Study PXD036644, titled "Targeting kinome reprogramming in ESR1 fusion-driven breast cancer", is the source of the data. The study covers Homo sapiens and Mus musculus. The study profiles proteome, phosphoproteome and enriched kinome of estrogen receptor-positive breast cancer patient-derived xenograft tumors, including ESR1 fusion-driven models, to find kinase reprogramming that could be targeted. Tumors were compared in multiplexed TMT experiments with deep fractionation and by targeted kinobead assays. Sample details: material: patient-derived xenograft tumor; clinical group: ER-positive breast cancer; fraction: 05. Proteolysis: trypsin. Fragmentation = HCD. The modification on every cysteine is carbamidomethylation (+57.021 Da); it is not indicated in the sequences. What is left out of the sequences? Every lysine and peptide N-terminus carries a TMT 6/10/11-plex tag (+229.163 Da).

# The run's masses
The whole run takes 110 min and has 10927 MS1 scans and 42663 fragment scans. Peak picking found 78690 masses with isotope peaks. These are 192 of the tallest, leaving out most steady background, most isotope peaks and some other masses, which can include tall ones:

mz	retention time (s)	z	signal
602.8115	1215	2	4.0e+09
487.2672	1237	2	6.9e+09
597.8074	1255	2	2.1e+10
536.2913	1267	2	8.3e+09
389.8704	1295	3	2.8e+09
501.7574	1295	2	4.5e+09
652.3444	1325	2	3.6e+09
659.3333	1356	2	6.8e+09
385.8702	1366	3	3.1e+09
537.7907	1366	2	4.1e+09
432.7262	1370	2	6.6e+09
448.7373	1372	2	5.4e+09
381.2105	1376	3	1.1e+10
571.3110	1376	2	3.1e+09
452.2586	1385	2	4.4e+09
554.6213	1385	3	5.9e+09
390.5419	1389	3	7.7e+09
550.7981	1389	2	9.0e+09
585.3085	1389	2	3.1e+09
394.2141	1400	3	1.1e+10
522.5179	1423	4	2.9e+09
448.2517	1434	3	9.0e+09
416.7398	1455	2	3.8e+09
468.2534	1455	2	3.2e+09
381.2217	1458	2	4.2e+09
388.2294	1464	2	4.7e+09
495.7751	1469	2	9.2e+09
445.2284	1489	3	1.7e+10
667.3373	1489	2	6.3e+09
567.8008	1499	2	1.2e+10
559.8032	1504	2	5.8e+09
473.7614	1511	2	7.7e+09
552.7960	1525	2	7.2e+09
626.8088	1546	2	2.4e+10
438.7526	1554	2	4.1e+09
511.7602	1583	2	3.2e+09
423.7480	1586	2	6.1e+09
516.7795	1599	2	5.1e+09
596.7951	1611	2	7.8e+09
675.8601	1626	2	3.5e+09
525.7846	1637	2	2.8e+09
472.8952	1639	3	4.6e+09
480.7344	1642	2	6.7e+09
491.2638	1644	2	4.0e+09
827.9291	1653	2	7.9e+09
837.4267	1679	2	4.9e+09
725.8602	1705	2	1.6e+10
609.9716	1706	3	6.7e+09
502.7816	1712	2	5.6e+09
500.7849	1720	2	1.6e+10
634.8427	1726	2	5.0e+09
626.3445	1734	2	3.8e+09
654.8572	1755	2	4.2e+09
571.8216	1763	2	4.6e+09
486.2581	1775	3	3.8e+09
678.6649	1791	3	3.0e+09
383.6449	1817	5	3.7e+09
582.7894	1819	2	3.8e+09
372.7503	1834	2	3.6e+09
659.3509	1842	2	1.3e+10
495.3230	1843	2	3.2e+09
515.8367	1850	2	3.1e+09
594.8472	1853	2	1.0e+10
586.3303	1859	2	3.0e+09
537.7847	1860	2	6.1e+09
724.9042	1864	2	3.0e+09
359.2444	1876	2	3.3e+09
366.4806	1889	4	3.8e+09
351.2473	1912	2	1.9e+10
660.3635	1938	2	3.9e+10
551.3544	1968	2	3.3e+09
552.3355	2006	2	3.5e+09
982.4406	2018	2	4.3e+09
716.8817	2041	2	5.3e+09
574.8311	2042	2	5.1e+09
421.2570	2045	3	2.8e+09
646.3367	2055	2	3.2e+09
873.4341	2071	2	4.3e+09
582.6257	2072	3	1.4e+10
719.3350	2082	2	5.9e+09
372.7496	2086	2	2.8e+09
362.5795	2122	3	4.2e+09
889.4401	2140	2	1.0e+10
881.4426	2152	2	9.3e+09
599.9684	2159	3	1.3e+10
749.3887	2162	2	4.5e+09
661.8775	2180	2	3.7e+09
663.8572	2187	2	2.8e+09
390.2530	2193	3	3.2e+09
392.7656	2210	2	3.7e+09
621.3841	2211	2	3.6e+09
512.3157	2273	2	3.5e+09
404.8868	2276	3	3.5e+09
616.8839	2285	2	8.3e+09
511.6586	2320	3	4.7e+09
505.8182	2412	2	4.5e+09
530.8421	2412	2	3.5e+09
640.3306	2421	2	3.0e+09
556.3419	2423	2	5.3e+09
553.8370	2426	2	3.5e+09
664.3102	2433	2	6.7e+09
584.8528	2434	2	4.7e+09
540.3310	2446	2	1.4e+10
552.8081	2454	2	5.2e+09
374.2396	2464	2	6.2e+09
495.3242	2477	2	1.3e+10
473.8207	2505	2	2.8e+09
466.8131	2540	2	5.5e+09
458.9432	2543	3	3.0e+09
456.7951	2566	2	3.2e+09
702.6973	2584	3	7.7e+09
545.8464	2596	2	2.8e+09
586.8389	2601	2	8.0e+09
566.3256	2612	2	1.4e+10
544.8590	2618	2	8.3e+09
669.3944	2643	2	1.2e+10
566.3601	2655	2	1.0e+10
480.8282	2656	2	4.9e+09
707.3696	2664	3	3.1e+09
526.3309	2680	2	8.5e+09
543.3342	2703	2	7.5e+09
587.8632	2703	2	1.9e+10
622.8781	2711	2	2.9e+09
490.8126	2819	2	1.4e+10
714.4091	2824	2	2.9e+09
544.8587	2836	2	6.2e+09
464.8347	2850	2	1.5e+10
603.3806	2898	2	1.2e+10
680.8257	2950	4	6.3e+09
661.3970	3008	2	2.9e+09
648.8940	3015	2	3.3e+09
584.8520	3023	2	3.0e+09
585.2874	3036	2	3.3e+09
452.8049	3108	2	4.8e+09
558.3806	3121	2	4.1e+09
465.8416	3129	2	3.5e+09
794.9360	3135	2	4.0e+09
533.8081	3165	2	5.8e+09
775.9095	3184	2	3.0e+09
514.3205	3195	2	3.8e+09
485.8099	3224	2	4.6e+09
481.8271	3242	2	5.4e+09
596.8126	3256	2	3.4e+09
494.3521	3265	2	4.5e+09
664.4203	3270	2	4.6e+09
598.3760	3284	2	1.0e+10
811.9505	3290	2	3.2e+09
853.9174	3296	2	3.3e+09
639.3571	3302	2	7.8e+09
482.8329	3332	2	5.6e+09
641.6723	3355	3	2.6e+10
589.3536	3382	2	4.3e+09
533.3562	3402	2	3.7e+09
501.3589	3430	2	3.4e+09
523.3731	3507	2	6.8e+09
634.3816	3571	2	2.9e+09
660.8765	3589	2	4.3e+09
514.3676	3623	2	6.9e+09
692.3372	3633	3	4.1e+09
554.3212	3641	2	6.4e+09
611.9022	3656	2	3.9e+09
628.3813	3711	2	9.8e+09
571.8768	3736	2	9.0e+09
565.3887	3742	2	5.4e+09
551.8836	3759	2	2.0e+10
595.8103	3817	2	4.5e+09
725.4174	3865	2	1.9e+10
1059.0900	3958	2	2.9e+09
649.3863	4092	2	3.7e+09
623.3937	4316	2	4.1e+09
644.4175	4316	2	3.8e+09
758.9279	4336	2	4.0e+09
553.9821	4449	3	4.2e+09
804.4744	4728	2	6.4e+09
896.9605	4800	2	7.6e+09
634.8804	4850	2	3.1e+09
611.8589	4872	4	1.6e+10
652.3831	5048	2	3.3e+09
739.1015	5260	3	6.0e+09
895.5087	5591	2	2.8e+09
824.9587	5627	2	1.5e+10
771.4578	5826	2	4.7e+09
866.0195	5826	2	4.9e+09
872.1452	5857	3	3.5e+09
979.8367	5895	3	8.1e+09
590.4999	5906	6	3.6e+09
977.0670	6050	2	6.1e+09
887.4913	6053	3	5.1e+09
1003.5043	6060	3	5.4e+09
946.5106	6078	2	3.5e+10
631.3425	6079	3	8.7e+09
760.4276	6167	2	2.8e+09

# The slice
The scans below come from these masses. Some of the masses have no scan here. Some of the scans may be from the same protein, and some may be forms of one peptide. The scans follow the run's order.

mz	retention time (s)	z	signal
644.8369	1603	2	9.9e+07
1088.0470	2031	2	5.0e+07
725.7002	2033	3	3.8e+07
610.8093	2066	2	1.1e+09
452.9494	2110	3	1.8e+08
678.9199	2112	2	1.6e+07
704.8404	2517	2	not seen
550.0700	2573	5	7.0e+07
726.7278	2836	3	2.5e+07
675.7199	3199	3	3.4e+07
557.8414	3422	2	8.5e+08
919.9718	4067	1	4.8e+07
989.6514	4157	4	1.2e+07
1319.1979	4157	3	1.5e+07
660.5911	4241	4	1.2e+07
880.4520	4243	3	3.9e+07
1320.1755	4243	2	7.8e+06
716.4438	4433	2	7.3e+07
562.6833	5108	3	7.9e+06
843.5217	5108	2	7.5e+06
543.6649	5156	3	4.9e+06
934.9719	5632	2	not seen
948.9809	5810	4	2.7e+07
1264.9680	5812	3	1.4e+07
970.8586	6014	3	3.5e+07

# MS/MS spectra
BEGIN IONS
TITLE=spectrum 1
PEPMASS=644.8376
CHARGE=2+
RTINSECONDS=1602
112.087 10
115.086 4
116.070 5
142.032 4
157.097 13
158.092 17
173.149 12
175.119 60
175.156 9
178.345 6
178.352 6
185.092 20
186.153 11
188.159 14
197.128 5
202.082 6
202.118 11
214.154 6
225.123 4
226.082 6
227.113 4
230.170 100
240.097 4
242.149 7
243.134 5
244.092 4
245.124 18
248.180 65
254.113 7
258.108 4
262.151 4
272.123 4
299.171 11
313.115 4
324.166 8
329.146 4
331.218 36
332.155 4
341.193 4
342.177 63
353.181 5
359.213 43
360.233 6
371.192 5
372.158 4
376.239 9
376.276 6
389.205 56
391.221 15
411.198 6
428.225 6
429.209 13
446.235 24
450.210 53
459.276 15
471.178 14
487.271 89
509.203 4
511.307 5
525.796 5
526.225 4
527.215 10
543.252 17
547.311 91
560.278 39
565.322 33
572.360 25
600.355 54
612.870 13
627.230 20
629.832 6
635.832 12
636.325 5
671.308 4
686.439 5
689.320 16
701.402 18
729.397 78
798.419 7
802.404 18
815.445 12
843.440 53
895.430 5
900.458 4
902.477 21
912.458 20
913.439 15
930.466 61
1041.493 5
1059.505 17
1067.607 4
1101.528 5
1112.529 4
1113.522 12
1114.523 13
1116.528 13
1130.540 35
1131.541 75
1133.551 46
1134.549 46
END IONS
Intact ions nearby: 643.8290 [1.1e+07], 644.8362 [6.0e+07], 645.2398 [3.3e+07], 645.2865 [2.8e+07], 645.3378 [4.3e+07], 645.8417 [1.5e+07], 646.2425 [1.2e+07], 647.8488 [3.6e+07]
Peak labels:
  175.12 y1
  262.15 y2
  446.24 y4
  560.28 y5
  689.32 y6
  802.40 y7
  359.21 b1
  487.27 b2
  600.36 b3
  729.40 b4
  843.44 b5
  930.47 b6
  158.09 y1-NH3
  245.12 y2-NH3
  341.19 y3-H2O
  342.18 y3-NH3
  428.23 y4-H2O
  429.21 y4-NH3
  543.25 y5-NH3
  671.31 y6-H2O
  912.46 b6-H2O
  913.44 b6-NH3
  331.22 a1
  459.28 a2
  572.36 a3
  701.40 a4
  815.45 a5
  902.48 a6
  635.83 p-H2O++
  636.33 p-NH3++
  157.10 int(SP-CO)
  185.09 int(SP)
  202.08 int(NS)
  214.15 int(QL-CO)
  225.12 int(LE-H2O)
  226.08 int(EN-H2O)
  242.15 int(QL)
  243.13 int(LE)
  244.09 int(EN)
  254.11 int(SPS-H2O)
  272.12 int(SPS)
  353.18 int(QLE-H2O)
  371.19 int(QLE)
  112.09 imm R-NH3
  230.17 intact tag
Plausible peptides:
* EQLENSPSR	99%

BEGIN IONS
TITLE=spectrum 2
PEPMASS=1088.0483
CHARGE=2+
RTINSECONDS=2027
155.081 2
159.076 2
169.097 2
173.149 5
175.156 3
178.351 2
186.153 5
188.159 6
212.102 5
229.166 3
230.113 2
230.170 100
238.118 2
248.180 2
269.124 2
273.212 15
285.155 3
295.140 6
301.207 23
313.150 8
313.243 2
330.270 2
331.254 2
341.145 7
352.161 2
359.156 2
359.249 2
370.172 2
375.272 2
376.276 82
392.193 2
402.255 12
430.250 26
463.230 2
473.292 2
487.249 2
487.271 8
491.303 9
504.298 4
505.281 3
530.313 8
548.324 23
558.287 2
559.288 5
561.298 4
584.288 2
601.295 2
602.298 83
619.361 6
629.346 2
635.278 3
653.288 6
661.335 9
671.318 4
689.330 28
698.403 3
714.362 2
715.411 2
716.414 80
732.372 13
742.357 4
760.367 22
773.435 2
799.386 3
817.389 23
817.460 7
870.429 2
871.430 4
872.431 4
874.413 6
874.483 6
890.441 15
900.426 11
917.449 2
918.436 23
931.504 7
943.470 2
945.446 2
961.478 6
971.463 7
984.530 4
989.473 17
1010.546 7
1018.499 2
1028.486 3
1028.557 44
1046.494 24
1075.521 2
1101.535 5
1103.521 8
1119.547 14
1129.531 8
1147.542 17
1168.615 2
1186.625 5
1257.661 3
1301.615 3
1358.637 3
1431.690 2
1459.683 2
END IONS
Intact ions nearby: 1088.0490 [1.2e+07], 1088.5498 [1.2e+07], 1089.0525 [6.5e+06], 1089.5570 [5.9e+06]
Peak labels:
  376.28 y1
  491.30 y2
  548.32 y3
  619.36 y4
  716.41 y5
  817.46 y6
  874.48 y7
  931.50 y8
  1028.56 y9
  1186.63 y11
  1257.66 y12
  301.21 b1
  430.25 b2
  487.27 b3
  602.30 b4
  689.33 b5
  760.37 b6
  817.39 b7
  918.44 b8
  989.47 b9
  1046.49 b10
  1147.54 b11
  1301.62 b13
  1358.64 b14
  1459.68 b15
  359.25 y1-NH3
  473.29 y2-H2O
  530.31 y3-H2O
  698.40 y5-H2O
  1010.55 y9-H2O
  1168.62 y11-H2O
  584.29 b4-H2O
  671.32 b5-H2O
  742.36 b6-H2O
  900.43 b8-H2O
  971.46 b9-H2O
  1028.49 b10-H2O
  1129.53 b11-H2O
  273.21 a1
  402.26 a2
  661.34 a5
  732.37 a6
  890.44 a8
  961.48 a9
  1018.50 a10
  1119.55 a11
  1431.69 a15
  155.08 int(PG)
  159.08 int(SA)
  169.10 int(PA)
  212.10 int(PGG)
  230.11 int(AGT)
  313.15 int(GTPG)
  341.15 int(PAGD)
  230.17 intact tag
Plausible peptides:
* AEGDSAGTAGTPGGTPAGDK	99%

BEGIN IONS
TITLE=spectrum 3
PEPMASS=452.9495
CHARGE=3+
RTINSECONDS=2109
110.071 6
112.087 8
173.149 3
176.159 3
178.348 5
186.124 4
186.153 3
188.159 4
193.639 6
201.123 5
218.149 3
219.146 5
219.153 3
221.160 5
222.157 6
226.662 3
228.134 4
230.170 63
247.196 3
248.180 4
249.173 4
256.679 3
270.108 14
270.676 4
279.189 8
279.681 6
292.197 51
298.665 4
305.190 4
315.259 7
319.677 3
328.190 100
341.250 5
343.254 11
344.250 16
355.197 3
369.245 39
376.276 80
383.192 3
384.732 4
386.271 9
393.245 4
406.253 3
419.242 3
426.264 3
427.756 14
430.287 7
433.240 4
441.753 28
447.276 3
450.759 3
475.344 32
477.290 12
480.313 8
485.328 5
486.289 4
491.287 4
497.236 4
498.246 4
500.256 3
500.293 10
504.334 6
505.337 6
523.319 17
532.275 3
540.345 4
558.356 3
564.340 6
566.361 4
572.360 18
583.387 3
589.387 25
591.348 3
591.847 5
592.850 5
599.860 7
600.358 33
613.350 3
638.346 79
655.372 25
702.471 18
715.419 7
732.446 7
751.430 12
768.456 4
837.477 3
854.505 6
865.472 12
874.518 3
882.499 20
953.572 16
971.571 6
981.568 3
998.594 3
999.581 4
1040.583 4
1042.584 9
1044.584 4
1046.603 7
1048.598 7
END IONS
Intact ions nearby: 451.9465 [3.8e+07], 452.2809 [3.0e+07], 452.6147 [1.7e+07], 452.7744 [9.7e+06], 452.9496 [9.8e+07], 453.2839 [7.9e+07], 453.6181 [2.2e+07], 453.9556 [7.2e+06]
Peak labels:
  376.28 y1
  475.34 y2
  589.39 y3
  702.47 y4
  874.52 y6
  971.57 y7
  486.29 y7++
  386.27 b1
  193.64 b1++
  540.35 b3
  270.68 b3++
  655.37 b4
  328.19 b4++
  768.46 b5
  384.73 b5++
  882.50 b6
  441.75 b6++
  981.57 b7
  491.29 b7++
  572.36 y3-NH3
  523.32 b3-NH3
  638.35 b4-NH3
  319.68 b4-NH3++
  751.43 b5-NH3
  865.47 b6-NH3
  433.24 b6-NH3++
  854.51 a6
  953.57 a7
  447.28 p-NH3+++
  228.13 int(LN)
  270.11 int(PGD)
  383.19 int(PGDL)
  497.24 int(PGDLN)
  112.09 imm R-NH3
  230.17 intact tag
Plausible peptides:
* RPGDLNVK	99%

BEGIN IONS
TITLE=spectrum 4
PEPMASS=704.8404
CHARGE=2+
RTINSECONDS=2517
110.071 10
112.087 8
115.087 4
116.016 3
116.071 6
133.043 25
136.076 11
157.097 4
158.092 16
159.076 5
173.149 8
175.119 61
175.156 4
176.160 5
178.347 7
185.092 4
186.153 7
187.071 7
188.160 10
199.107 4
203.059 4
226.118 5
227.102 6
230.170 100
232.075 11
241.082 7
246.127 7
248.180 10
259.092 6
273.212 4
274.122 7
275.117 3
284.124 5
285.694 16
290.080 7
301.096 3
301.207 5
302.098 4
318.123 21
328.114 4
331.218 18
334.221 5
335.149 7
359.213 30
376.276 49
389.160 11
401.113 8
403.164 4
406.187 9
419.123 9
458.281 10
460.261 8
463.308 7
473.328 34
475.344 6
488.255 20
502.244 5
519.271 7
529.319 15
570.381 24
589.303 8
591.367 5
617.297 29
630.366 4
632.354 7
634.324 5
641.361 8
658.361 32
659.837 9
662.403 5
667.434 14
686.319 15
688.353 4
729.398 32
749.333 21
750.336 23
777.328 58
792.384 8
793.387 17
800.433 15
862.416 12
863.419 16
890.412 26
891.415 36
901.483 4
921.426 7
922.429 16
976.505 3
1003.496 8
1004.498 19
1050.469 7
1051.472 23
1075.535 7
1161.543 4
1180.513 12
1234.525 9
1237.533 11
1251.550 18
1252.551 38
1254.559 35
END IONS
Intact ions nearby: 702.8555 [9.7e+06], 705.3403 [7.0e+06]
Peak labels:
  175.12 y1
  335.15 y2
  406.19 y3
  519.27 y4
  632.35 y5
  792.38 y6
  921.43 y7
  1050.47 y8
  359.21 b1
  488.26 b2
  617.30 b3
  777.33 b4
  890.41 b5
  1003.50 b6
  158.09 y1-NH3
  318.12 y2-NH3
  389.16 y3-NH3
  502.24 y4-NH3
  331.22 a1
  460.26 a2
  589.30 a3
  749.33 a4
  862.42 a5
  401.11 int(EEC-H2O)
  403.16 int(ECI)
  419.12 int(EEC)
  112.09 imm R-NH3
  133.04 imm C(cam)
  230.17 intact tag
Plausible peptides:
* EEECILACR	99%

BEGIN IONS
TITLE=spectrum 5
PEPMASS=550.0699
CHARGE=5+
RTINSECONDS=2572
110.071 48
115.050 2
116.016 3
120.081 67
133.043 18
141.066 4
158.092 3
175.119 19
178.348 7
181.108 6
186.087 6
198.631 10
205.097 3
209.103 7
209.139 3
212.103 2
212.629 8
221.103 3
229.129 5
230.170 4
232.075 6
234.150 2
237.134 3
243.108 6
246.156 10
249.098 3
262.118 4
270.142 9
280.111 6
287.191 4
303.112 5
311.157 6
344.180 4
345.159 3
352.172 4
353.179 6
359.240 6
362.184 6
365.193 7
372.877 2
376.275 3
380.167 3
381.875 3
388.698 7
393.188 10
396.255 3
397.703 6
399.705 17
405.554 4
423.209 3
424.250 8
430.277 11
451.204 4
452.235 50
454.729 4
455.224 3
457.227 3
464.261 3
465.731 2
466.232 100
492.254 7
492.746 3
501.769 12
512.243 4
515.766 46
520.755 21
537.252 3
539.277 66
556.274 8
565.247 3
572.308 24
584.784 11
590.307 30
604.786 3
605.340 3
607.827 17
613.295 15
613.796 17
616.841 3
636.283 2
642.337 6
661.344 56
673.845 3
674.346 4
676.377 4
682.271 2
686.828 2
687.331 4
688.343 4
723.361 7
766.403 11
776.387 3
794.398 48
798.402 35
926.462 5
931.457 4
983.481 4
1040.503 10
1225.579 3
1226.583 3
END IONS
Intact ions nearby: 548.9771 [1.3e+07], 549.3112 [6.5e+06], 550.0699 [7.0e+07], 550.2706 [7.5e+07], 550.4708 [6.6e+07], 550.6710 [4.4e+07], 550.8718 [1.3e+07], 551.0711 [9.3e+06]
Peak labels:
  175.12 y1
  246.16 y2
  359.24 y3
  430.28 y4
  590.31 y5
  661.34 y6
  798.40 y7
  399.71 y7++
  926.46 y8
  983.48 y9
  1040.50 y10
  520.76 y10++
  556.27 y11++
  584.78 y12++
  1225.58 y13
  613.30 y13++
  686.83 y14++
  287.19 b1
  424.25 b2
  212.63 b2++
  539.28 b3
  270.14 b3++
  723.36 b5
  362.18 b5++
  794.40 b6
  397.70 b6++
  931.46 b7
  466.23 b7++
  311.16 b7+++
  515.77 b8++
  344.18 b8+++
  572.31 b9++
  381.88 b9+++
  607.83 b10++
  405.55 b10+++
  158.09 y1-NH3
  229.13 y2-NH3
  455.22 y8-NH3++
  512.24 y10-NH3++
  604.79 y13-NH3++
  353.18 b5-H2O++
  776.39 b6-H2O
  388.70 b6-H2O++
  457.23 b7-H2O++
  396.26 a2
  766.40 a6
  687.33 p++++
  115.05 int(GG)
  181.11 int(AH-CO)
  186.09 int(GQ)
  205.10 int(FG)
  209.10 int(AH)
  209.14 int(HV-CO)
  232.08 int(AC)
  237.13 int(HV)
  243.11 int(GGQ)
  262.12 int(FGG)
  303.11 int(ACA)
  345.16 int(LAC)
  380.17 int(GGQH)
  393.19 int(PSAH)
  492.25 int(PSAHV)
  605.34 int(PSAHVL)
  110.07 imm H
  120.08 imm F
  133.04 imm C(cam)
  230.17 intact tag
  613.80 y13++ isotope
  1226.58 y13 isotope
Plausible peptides:
* GHDPSAHVLACFGGAGGQHACAIAR	99%

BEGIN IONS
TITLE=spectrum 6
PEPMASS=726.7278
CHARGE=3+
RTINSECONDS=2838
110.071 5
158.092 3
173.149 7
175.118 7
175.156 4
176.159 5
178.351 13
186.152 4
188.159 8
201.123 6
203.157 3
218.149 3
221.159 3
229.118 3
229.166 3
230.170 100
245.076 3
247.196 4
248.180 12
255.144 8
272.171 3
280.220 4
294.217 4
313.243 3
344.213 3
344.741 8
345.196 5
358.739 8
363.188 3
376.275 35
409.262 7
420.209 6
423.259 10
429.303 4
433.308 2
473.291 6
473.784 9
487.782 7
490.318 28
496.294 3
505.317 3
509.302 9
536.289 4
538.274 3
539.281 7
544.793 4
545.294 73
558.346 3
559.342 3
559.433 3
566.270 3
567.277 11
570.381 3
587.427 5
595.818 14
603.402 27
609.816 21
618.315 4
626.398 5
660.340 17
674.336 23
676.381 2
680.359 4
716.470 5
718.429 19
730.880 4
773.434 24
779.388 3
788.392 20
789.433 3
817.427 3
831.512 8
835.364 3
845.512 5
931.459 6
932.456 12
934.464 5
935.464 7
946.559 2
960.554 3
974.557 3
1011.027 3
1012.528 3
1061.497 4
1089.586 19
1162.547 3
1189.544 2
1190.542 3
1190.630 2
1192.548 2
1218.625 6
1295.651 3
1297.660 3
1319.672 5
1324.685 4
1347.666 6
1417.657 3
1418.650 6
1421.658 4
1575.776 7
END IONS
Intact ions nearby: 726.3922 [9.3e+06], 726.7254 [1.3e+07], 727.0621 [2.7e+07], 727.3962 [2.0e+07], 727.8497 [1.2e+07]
Peak labels:
  376.28 y1
  490.32 y2
  603.40 y3
  718.43 y4
  831.51 y5
  960.55 y6
  587.43 b1
  294.22 b1++
  716.47 b2
  358.74 b2++
  845.51 b3
  423.26 b3++
  974.56 b4
  487.78 b4++
  1089.59 b5
  545.29 b5++
  1218.63 b6
  609.82 b6++
  1347.67 b7
  674.34 b7++
  730.88 b8++
  1575.78 b9
  788.39 b9++
  473.29 y2-NH3
  536.29 b5-H2O++
  779.39 b9-H2O++
  559.43 a1
  946.56 a4
  1190.63 a6
  1319.67 a7
  201.12 int(LD-CO)
  229.12 int(LD)
  245.08 int(ED)
  230.17 intact tag
Plausible peptides:
* KEEEDEELDLNK	99%

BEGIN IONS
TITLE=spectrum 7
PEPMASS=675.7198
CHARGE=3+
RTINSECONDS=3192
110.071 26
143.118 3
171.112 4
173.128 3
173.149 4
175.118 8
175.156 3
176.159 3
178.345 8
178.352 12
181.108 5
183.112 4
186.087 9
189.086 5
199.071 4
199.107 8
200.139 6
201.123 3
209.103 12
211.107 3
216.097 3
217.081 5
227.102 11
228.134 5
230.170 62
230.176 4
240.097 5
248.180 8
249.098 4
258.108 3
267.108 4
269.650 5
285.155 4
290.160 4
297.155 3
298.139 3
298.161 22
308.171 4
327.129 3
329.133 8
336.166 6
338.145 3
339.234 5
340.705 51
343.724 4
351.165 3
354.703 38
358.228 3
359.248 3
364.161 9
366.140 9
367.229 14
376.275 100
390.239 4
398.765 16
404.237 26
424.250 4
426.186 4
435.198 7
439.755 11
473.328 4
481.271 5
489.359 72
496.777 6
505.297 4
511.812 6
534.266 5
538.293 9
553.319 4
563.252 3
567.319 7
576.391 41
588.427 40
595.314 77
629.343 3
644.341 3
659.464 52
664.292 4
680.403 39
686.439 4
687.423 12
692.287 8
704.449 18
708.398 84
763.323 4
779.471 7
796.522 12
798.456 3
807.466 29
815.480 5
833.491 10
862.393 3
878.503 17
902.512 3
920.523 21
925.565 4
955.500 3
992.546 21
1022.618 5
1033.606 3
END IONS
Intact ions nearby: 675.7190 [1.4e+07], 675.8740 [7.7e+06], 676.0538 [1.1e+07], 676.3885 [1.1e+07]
Peak labels:
  376.28 y1
  489.36 y2
  576.39 y3
  704.45 y4
  833.49 y5
  920.52 y6
  1033.61 y7
  367.23 b1
  424.25 b2
  481.27 b3
  538.29 b4
  269.65 b4++
  595.31 b5
  298.16 b5++
  708.40 b6
  354.70 b6++
  807.47 b7
  404.24 b7++
  878.50 b8
  439.76 b8++
  992.55 b9
  496.78 b9++
  553.32 b10++
  359.25 y1-NH3
  686.44 y4-H2O
  687.42 y4-NH3
  343.72 y4-H2O++
  815.48 y5-H2O
  902.51 y6-H2O
  339.23 a1
  567.32 a5
  680.40 a6
  779.47 a7
  143.12 int(GI-CO)
  171.11 int(GI)
  173.13 int(LS-CO)
  183.11 int(LS-H2O)
  186.09 int(AN)
  189.09 int(SE-CO)
  199.07 int(SE-H2O)
  200.14 int(NL-CO)
  201.12 int(LS)
  216.10 int(QS)
  217.08 int(SE)
  228.13 int(NL)
  240.10 int(EQ-H2O)
  258.11 int(EQ)
  285.16 int(VAN)
  110.07 imm H
  230.17 intact tag
Plausible peptides:
* HGGGGIVANLSEQSLK	99%

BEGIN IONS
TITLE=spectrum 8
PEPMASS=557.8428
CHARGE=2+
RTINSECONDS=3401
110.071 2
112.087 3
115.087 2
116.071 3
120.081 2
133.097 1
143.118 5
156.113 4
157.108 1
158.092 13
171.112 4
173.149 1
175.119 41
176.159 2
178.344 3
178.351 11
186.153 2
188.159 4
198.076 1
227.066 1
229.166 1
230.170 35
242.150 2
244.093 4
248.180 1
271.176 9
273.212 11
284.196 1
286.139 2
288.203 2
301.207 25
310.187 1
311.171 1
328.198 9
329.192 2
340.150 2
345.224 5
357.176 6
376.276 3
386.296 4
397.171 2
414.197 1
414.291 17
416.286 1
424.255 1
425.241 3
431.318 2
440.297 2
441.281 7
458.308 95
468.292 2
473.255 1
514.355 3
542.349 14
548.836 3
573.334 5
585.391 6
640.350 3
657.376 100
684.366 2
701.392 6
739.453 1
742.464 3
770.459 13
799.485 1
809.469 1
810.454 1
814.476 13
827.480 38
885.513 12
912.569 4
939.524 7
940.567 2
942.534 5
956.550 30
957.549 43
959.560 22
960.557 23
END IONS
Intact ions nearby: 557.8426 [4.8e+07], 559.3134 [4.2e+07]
Peak labels:
  175.12 y1
  288.20 y2
  345.22 y3
  458.31 y4
  573.33 y5
  701.39 y6
  814.48 y7
  301.21 b1
  414.29 b2
  542.35 b3
  657.38 b4
  770.46 b5
  827.48 b6
  940.57 b7
  157.11 y1-H2O
  158.09 y1-NH3
  271.18 y2-NH3
  328.20 y3-NH3
  440.30 y4-H2O
  441.28 y4-NH3
  684.37 y6-NH3
  640.35 b4-NH3
  809.47 b6-H2O
  810.45 b6-NH3
  273.21 a1
  386.30 a2
  514.36 a3
  742.46 a5
  799.49 a6
  912.57 a7
  548.84 p-H2O++
  143.12 int(LG-CO)
  171.11 int(LG)
  242.15 int(LQ)
  244.09 int(QD)
  284.20 int(LGL)
  286.14 int(DLG)
  357.18 int(LQD)
  414.20 int(QDLG)
  112.09 imm R-NH3
  230.17 intact tag
Plausible peptides:
* ALQDLGLR	99%

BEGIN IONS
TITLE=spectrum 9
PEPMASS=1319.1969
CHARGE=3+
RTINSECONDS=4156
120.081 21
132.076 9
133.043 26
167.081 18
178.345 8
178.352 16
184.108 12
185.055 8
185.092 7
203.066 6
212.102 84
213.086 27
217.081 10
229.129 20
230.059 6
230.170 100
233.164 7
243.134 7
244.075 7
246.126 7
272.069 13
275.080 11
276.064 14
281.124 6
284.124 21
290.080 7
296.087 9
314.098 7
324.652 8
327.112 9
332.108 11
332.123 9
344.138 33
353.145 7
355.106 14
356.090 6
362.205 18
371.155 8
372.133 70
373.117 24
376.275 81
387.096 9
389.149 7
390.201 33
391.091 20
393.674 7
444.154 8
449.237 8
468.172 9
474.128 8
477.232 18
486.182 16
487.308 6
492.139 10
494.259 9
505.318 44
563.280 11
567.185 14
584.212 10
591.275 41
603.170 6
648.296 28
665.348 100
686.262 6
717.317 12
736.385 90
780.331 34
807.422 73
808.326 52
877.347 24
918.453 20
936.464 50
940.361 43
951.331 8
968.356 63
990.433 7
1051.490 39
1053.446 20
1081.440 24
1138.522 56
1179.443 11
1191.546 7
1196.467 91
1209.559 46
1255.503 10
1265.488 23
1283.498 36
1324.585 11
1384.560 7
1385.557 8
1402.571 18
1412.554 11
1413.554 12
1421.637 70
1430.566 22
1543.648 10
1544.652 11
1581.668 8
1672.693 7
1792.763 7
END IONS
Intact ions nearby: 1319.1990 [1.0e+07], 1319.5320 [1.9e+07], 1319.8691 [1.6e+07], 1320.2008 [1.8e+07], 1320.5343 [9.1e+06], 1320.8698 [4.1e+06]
Peak labels:
  376.28 y1
  505.32 y2
  665.35 y3
  736.39 y4
  807.42 y5
  936.46 y6
  1051.49 y7
  1138.52 y8
  1209.56 y9
  1324.59 y10
  1421.64 y11
  1581.67 y12
  1792.76 y14
  390.20 b1
  477.23 b2
  591.28 b3
  648.30 b4
  808.33 b5
  968.36 b6
  1081.44 b7
  1196.47 b8
  1283.50 b9
  1430.57 b10
  1543.65 b11
  1672.69 b12
  487.31 y2-H2O
  918.45 y6-H2O
  1191.55 y9-H2O
  951.33 b6-NH3
  1179.44 b8-NH3
  1265.49 b9-H2O
  1412.55 b10-H2O
  362.21 a1
  449.24 a2
  563.28 a3
  780.33 a5
  940.36 a6
  1053.45 a7
  1255.50 a9
  1402.57 a10
  184.11 int(PN-CO)
  185.06 int(DS-H2O)
  185.09 int(PD-CO)
  203.07 int(DS)
  212.10 int(PN)
  213.09 int(PD)
  217.08 int(DT)
  243.13 int(LE)
  272.07 int(EC-H2O)
  275.08 int(NC)
  276.06 int(CD)
  284.12 int(PDA)
  290.08 int(EC)
  314.10 int(DDT-H2O)
  332.11 int(DDT)
  371.16 int(PDAS)
  372.13 int(PNC)
  373.12 int(CPD)
  389.15 int(CID)
  391.09 int(CDD)
  444.15 int(CPDA)
  486.18 int(PDASD)
  492.14 int(CDDT)
  584.21 int(PNCPD)
  120.08 imm F
  133.04 imm C(cam)
  230.17 intact tag
  1413.55 b10-H2O isotope
  1544.65 b11 isotope
Plausible peptides:
* CSNGCCIDSFLECDDTPNCPDASDEAACEK	99%

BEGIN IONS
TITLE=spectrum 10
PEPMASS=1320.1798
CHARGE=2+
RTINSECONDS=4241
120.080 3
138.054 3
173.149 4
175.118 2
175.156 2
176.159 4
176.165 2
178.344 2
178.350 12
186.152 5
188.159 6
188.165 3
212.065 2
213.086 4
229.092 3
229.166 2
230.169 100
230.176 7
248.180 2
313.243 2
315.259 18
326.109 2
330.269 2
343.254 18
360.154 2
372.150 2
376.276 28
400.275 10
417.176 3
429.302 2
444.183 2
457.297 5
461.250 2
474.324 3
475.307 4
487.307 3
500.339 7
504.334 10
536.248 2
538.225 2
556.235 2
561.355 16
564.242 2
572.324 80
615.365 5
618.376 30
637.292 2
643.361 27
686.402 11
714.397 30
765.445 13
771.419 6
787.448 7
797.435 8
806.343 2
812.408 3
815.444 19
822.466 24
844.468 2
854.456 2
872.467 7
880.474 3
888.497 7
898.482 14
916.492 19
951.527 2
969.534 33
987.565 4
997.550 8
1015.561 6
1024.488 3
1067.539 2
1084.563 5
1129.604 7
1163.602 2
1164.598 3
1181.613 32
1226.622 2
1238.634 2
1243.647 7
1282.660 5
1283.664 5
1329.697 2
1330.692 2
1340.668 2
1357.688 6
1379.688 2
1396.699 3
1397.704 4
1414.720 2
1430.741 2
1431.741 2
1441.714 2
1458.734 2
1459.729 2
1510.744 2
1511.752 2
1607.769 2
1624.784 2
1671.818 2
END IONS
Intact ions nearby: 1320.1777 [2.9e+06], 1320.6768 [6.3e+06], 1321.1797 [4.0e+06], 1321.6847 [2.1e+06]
Peak labels:
  376.28 y1
  504.33 y2
  561.36 y3
  618.38 y4
  765.45 y5
  822.47 y6
  969.53 y7
  1084.56 y8
  1181.61 y9
  1282.66 y10
  1396.70 y11
  1510.74 y12
  1624.78 y13
  343.25 b1
  400.28 b2
  457.30 b3
  572.32 b4
  643.36 b5
  714.40 b6
  815.44 b7
  916.49 b8
  1015.56 b9
  1129.60 b10
  1243.65 b11
  1357.69 b12
  1458.73 b13
  487.31 y2-NH3
  1067.54 y8-NH3
  1163.60 y9-H2O
  1379.69 y11-NH3
  1607.77 y13-NH3
  797.44 b7-H2O
  898.48 b8-H2O
  997.55 b9-H2O
  1226.62 b11-NH3
  1340.67 b12-NH3
  1441.71 b13-NH3
  315.26 a1
  429.30 a3
  615.37 a5
  686.40 a6
  787.45 a7
  888.50 a8
  987.57 a9
  1329.70 a12
  1430.74 a13
  213.09 int(PD)
  229.09 int(NN)
  360.15 int(PDF)
  417.18 int(PDFG)
  444.18 int(NNNT)
  564.24 int(PDFGF)
  120.08 imm F
  230.17 intact tag
  1164.60 y9-H2O isotope
  1283.66 y10 isotope
  1330.69 a12 isotope
  1397.70 y11 isotope
  1431.74 a13 isotope
  1459.73 b13 isotope
  1511.75 y12 isotope
Plausible peptides:
* IGGDAATTVNNNTPDFGFGGQK	99%

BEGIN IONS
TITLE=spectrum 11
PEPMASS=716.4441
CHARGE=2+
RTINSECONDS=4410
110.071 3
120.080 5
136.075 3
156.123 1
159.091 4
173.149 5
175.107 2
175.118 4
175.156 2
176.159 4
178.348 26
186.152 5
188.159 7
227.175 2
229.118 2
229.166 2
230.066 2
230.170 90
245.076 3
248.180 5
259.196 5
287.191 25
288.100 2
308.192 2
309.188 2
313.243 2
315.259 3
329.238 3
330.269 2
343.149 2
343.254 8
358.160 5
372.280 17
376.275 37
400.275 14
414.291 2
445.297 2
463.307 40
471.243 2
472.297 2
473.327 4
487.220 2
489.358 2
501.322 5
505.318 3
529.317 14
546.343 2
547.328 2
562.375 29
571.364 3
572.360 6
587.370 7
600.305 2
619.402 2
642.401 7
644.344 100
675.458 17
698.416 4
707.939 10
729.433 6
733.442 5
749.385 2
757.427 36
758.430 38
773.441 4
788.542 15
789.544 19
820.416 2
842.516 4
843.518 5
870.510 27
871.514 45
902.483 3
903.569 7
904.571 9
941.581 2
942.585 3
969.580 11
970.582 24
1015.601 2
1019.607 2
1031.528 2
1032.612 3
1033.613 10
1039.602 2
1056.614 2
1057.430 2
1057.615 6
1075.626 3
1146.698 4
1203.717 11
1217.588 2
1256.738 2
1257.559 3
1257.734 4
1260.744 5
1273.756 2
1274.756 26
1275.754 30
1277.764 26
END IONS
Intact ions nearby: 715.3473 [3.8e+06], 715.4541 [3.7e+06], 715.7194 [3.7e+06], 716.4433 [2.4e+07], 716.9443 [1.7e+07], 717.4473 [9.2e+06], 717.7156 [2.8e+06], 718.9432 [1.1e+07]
Peak labels:
  376.28 y1
  463.31 y2
  562.38 y3
  675.46 y4
  788.54 y5
  903.57 y6
  1032.61 y7
  287.19 b1
  400.28 b2
  529.32 b3
  644.34 b4
  757.43 b5
  870.51 b6
  969.58 b7
  1056.61 b8
  445.30 y2-H2O
  259.20 a1
  372.28 a2
  501.32 a3
  729.43 a5
  842.52 a6
  941.58 a7
  227.18 int(II)
  229.12 int(DI)
  245.08 int(ED)
  358.16 int(IED)
  471.24 int(IEDI)
  230.17 intact tag
Plausible peptides:
* GIEDIIVSK	99%

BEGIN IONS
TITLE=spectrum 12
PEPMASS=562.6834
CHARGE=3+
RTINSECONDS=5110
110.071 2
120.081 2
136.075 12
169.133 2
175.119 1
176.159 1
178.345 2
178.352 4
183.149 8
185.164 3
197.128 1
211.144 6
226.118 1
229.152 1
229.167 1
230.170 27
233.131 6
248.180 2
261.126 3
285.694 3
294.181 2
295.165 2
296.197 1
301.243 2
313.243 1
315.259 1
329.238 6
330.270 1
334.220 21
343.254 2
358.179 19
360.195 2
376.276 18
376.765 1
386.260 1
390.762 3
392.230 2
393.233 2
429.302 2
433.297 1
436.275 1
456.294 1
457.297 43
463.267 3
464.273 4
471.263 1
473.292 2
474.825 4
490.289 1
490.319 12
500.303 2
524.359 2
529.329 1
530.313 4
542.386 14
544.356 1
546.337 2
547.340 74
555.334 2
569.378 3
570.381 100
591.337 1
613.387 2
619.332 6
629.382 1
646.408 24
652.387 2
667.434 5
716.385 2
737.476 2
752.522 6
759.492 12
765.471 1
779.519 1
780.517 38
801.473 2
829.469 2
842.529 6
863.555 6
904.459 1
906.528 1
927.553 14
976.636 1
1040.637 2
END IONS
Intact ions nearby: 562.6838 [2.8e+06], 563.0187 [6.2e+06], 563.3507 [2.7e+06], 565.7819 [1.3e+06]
Peak labels:
  376.28 y1
  490.32 y2
  547.34 y3
  646.41 y4
  759.49 y5
  906.53 y6
  329.24 b1
  457.30 b2
  570.38 b3
  667.43 b4
  780.52 b5
  927.55 b6
  1040.64 b7
  473.29 y2-NH3
  529.33 y3-H2O
  530.31 y3-NH3
  629.38 y4-NH3
  842.53 y6-CH4SO
  863.56 b6-CH4SO
  976.64 b7-CH4SO
  301.24 a1
  429.30 a2
  542.39 a3
  752.52 a5
  183.15 int(IP-CO)
  211.14 int(IP)
  233.13 int(IM[Oxidation]-CO)
  261.13 int(IM[Oxidation])
  358.18 int(PIM[Oxidation])
  360.20 int(M[Oxidation]LV)
  471.26 int(IPIM[Oxidation])
  230.17 intact tag
Plausible peptides:
* VQIPIM[Oxidation]LVGNK	99%

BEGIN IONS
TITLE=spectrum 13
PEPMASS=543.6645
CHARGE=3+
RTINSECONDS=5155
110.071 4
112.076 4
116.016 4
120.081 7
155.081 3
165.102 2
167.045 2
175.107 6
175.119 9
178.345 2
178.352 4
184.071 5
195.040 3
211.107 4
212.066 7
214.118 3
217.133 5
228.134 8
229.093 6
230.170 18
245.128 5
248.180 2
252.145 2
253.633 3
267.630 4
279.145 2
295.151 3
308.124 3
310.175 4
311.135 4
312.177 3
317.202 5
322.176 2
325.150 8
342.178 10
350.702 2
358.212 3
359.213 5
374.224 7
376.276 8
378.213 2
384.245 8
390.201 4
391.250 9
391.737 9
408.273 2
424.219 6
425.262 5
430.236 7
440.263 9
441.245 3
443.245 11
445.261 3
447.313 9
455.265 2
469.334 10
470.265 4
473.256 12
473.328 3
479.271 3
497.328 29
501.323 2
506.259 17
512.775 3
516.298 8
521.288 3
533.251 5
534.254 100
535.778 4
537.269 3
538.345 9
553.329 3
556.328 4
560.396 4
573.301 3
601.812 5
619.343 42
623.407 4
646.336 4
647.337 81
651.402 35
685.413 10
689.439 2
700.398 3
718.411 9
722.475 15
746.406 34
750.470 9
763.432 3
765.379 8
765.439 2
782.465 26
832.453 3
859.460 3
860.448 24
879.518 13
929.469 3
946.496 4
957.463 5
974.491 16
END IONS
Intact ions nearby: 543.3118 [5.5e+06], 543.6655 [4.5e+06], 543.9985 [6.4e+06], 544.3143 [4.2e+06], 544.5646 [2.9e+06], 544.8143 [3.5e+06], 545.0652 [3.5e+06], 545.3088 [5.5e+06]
Peak labels:
  175.12 y1
  312.18 y2
  425.26 y3
  538.35 y4
  685.41 y5
  782.47 y6
  391.74 y6++
  879.52 y7
  440.26 y7++
  384.25 b2
  497.33 b3
  651.40 b5
  750.47 b6
  295.15 y2-NH3
  765.44 y6-NH3
  469.33 a3
  623.41 a5
  722.48 a6
  358.21 int(PFL)
  455.27 int(PPFL)
  110.07 imm H
  120.08 imm F
  230.17 intact tag
Plausible peptides:
* PGLPGVPPFLLHR	99%

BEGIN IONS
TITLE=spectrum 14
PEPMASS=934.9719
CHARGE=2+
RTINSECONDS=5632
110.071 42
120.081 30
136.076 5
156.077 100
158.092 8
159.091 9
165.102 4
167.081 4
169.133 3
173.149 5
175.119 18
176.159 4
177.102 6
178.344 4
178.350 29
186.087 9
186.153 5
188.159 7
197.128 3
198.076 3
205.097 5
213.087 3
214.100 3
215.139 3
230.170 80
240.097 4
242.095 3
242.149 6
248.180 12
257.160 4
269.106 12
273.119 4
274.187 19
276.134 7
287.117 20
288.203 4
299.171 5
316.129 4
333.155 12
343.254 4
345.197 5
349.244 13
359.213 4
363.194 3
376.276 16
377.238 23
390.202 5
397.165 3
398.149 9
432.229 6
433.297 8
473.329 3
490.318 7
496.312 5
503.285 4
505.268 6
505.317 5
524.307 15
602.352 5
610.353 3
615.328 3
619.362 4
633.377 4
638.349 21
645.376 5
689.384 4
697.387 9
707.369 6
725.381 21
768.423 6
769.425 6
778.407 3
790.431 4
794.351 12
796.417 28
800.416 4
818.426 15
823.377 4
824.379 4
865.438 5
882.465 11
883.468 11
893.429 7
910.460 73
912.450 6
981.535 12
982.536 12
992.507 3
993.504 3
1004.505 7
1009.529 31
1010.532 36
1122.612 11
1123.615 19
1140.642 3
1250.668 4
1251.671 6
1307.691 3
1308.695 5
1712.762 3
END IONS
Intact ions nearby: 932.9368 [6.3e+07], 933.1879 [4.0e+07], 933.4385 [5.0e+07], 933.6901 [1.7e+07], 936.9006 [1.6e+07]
Peak labels:
  156.08 y1
  287.12 y2
  377.24 b1
  524.31 b2
  638.35 b3
  725.38 b4
  796.42 b5
  910.46 b6
  1009.53 b7
  1122.61 b8
  1250.67 b9
  1307.69 b10
  269.11 y2-H2O
  397.17 y3-H2O
  398.15 y3-NH3
  707.37 b4-H2O
  778.41 b5-H2O
  893.43 b6-NH3
  992.51 b7-NH3
  349.24 a1
  496.31 a2
  610.35 a3
  697.39 a4
  768.42 a5
  882.47 a6
  981.54 a7
  158.09 int(AN-CO)
  177.10 int(GF-CO)
  186.09 int(AN)
  205.10 int(GF)
  242.15 int(LQ)
  273.12 int(NSA)
  276.13 int(FQ)
  299.17 int(LQG)
  333.16 int(QGF)
  110.07 imm H
  120.08 imm F
  230.17 intact tag
  769.43 a5 isotope
  883.47 a6 isotope
  982.54 a7 isotope
  993.50 b7-NH3 isotope
  1010.53 b7 isotope
Plausible peptides:
* FFNSANVLQGFQMH	99%

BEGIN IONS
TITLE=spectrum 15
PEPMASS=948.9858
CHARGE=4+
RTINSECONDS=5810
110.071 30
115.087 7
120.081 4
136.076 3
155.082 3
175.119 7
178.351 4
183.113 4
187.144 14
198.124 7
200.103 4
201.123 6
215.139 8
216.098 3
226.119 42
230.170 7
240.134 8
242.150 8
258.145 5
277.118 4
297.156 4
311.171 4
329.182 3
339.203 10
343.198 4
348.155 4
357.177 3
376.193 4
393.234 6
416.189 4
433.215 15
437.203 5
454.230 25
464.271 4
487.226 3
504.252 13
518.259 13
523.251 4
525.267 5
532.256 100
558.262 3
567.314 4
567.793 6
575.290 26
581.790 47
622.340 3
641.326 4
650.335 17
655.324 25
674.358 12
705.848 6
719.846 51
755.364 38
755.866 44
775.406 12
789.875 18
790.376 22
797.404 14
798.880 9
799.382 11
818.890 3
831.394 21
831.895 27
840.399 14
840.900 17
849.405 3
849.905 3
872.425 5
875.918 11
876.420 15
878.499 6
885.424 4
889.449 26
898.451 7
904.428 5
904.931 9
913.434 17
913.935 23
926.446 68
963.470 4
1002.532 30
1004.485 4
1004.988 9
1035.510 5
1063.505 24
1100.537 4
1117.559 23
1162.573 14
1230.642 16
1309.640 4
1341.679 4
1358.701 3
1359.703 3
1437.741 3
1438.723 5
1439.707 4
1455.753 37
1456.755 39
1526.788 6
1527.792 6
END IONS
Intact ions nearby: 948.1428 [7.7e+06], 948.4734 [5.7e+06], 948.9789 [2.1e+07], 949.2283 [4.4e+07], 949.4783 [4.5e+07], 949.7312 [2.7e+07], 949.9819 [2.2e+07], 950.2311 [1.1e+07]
Peak labels:
  175.12 y1
  376.19 y4
  433.22 y5
  504.25 y6
  575.29 y7
  674.36 y8
  775.41 y9
  889.45 y10
  1002.53 y11
  1117.56 y12
  1230.64 y13
  1358.70 y14
  1455.75 y15
  1526.79 y16
  393.23 b1
  464.27 b2
  650.34 b4
  797.40 b5
  926.45 b6
  1063.51 b7
  532.26 b7++
  1162.57 b8
  581.79 b8++
  1309.64 b9
  655.32 b9++
  719.85 b10++
  755.36 b11++
  798.88 b12++
  849.41 b13++
  913.43 b15++
  416.19 y5-NH3
  487.23 y6-NH3
  558.26 y7-NH3
  872.43 y10-NH3
  1100.54 y12-NH3
  1341.68 y14-NH3
  1437.74 y15-H2O
  1438.72 y15-NH3
  523.25 b7-H2O++
  789.88 b12-H2O++
  840.40 b13-H2O++
  875.92 b14-H2O++
  904.43 b15-H2O++
  1004.49 b17-H2O++
  622.34 a4
  898.45 a6
  1035.51 a7
  183.11 int(VT-H2O)
  187.14 int(TL-CO)
  198.12 int(PQ-CO)
  200.10 int(QA)
  201.12 int(VT)
  215.14 int(TL)
  216.10 int(NT)
  226.12 int(PQ)
  240.13 int(GVT-H2O)
  242.15 int(LQ)
  258.15 int(GVT)
  277.12 int(EF)
  297.16 int(QAP)
  311.17 int(INT-H2O)
  329.18 int(INT)
  339.20 int(PQL)
  343.20 int(TLQ)
  348.16 int(FEA)
  357.18 int(QLD)
  454.23 int(PQLD)
  567.31 int(PQLDI)
  110.07 imm H
  120.08 imm F
  136.08 imm Y
  230.17 intact tag
  755.87 b11++ isotope
  790.38 b12-H2O++ isotope
  799.38 b12++ isotope
  840.90 b13-H2O++ isotope
  849.91 b13++ isotope
  876.42 b14-H2O++ isotope
  904.93 b15-H2O++ isotope
  913.94 b15++ isotope
  1004.99 b17-H2O++ isotope
  1359.70 y14 isotope
  1456.76 y15 isotope
  1527.79 y16 isotope
Plausible peptides:
* YAGEFEHVFEASTAGVTLQAPQLDINTVAAGGGSR	90%

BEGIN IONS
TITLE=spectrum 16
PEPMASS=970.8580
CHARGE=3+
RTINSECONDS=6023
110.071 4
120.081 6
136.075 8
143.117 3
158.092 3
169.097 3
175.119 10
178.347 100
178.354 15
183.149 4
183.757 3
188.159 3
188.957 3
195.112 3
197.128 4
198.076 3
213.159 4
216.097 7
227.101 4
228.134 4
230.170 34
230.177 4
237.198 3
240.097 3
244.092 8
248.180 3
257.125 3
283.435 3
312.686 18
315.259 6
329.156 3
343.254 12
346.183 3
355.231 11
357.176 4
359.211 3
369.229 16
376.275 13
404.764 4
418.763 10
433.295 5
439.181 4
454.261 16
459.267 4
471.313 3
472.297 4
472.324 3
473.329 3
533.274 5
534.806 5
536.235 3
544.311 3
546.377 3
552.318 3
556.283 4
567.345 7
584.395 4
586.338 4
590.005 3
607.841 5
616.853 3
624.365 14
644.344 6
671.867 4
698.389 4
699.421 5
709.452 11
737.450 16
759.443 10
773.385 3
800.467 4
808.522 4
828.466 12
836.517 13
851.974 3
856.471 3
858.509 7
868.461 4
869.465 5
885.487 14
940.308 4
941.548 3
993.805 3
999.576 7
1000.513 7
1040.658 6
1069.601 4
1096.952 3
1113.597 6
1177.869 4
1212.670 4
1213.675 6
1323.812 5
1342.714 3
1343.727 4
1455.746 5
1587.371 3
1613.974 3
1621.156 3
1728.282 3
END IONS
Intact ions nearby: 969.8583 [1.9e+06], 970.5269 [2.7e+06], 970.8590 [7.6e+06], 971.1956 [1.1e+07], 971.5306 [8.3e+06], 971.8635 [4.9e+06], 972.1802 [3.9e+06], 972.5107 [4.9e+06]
Peak labels:
  175.12 y1
  346.18 y3
  459.27 y4
  644.34 y6
  885.49 y8
  1000.51 y9
  1113.60 y10
  1212.67 y11
  1455.75 y13
  454.26 b2
  567.35 b3
  624.37 b4
  312.69 b4++
  737.45 b5
  369.23 b5++
  836.52 b6
  418.76 b6++
  999.58 b7
  607.84 b9++
  671.87 b10++
  158.09 y1-NH3
  329.16 y3-NH3
  556.28 y5-NH3
  868.46 y8-NH3
  534.81 b8-H2O++
  709.45 a5
  808.52 a6
  357.18 int(INE)
  110.07 imm H
  136.08 imm Y
  230.17 intact tag
Plausible peptides:
* SHIGLVYSQQINEVLDQLANLNGR	99%

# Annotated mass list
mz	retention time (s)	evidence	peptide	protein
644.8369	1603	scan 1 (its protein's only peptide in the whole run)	EQLENSPSR	CCNT1 (rests on one peptide)
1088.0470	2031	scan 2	AEGDSAGTAGTPGGTPAGDK	SMARCD2
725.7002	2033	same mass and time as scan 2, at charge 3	AEGDSAGTAGTPGGTPAGDK	SMARCD2
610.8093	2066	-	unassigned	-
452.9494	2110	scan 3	RPGDLNVK	SMARCD2
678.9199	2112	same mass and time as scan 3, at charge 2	RPGDLNVK	SMARCD2
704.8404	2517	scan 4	EEECILACR	SPINT1
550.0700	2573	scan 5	GHDPSAHVLACFGGAGGQHACAIAR	OPLAH
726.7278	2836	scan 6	KEEEDEELDLNK	WAPL
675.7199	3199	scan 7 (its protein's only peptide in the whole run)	HGGGGIVANLSEQSLK	Ppp1r7 (rests on one peptide)
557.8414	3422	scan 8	ALQDLGLR	DDAH2
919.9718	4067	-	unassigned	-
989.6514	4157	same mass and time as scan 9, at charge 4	CSNGCCIDSFLECDDTPNCPDASDEAACEK	SPINT1
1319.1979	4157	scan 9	CSNGCCIDSFLECDDTPNCPDASDEAACEK	SPINT1
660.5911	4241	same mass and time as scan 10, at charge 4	IGGDAATTVNNNTPDFGFGGQK	Khsrp
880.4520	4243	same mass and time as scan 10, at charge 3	IGGDAATTVNNNTPDFGFGGQK	Khsrp
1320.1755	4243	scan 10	IGGDAATTVNNNTPDFGFGGQK	Khsrp
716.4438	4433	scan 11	GIEDIIVSK	Crnkl1
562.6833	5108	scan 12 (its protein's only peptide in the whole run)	VQIPIM[Oxidation]LVGNK	RHEB (rests on one peptide)
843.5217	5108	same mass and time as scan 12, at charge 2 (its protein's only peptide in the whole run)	VQIPIM[Oxidation]LVGNK	RHEB (rests on one peptide)
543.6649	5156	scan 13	PGLPGVPPFLLHR	DDAH2
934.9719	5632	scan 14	FFNSANVLQGFQMH	MADD
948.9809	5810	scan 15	YAGEFEHVFEASTAGVTLQAPQLDINTVAAGGGSR	OPLAH
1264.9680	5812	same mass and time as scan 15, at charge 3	YAGEFEHVFEASTAGVTLQAPQLDINTVAAGGGSR	OPLAH
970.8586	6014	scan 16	SHIGLVYSQQINEVLDQLANLNGR	MADD

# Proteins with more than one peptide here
- Scans 2 and 3: 2 peptides of SWI/SNF-related matrix-associated actin-dependent regulator of chromatin subfamily D member 2 (SMARCD2, Q92925). These scans cover residues 207-226 and 290-297 of its 531 residues.
- Scans 4 and 9: 2 peptides of Kunitz-type protease inhibitor 1 (SPINT1, O43278). These scans cover residues 293-301 and 342-371 of its 529 residues.
- Scans 5 and 15: 2 peptides of 5-oxoprolinase (OPLAH, O14841). These scans cover residues 325-359 and 477-501 of its 1288 residues.
- Scans 8 and 13: 2 peptides of Putative hydrolase DDAH2 (DDAH2, O95865). These scans cover residues 106-113 and 225-237 of its 285 residues.
- Scans 14 and 16: 2 peptides of MAP kinase-activating death domain protein (MADD, Q8WXG6). These scans cover residues 496-509 and 1403-1426 of its 1647 residues.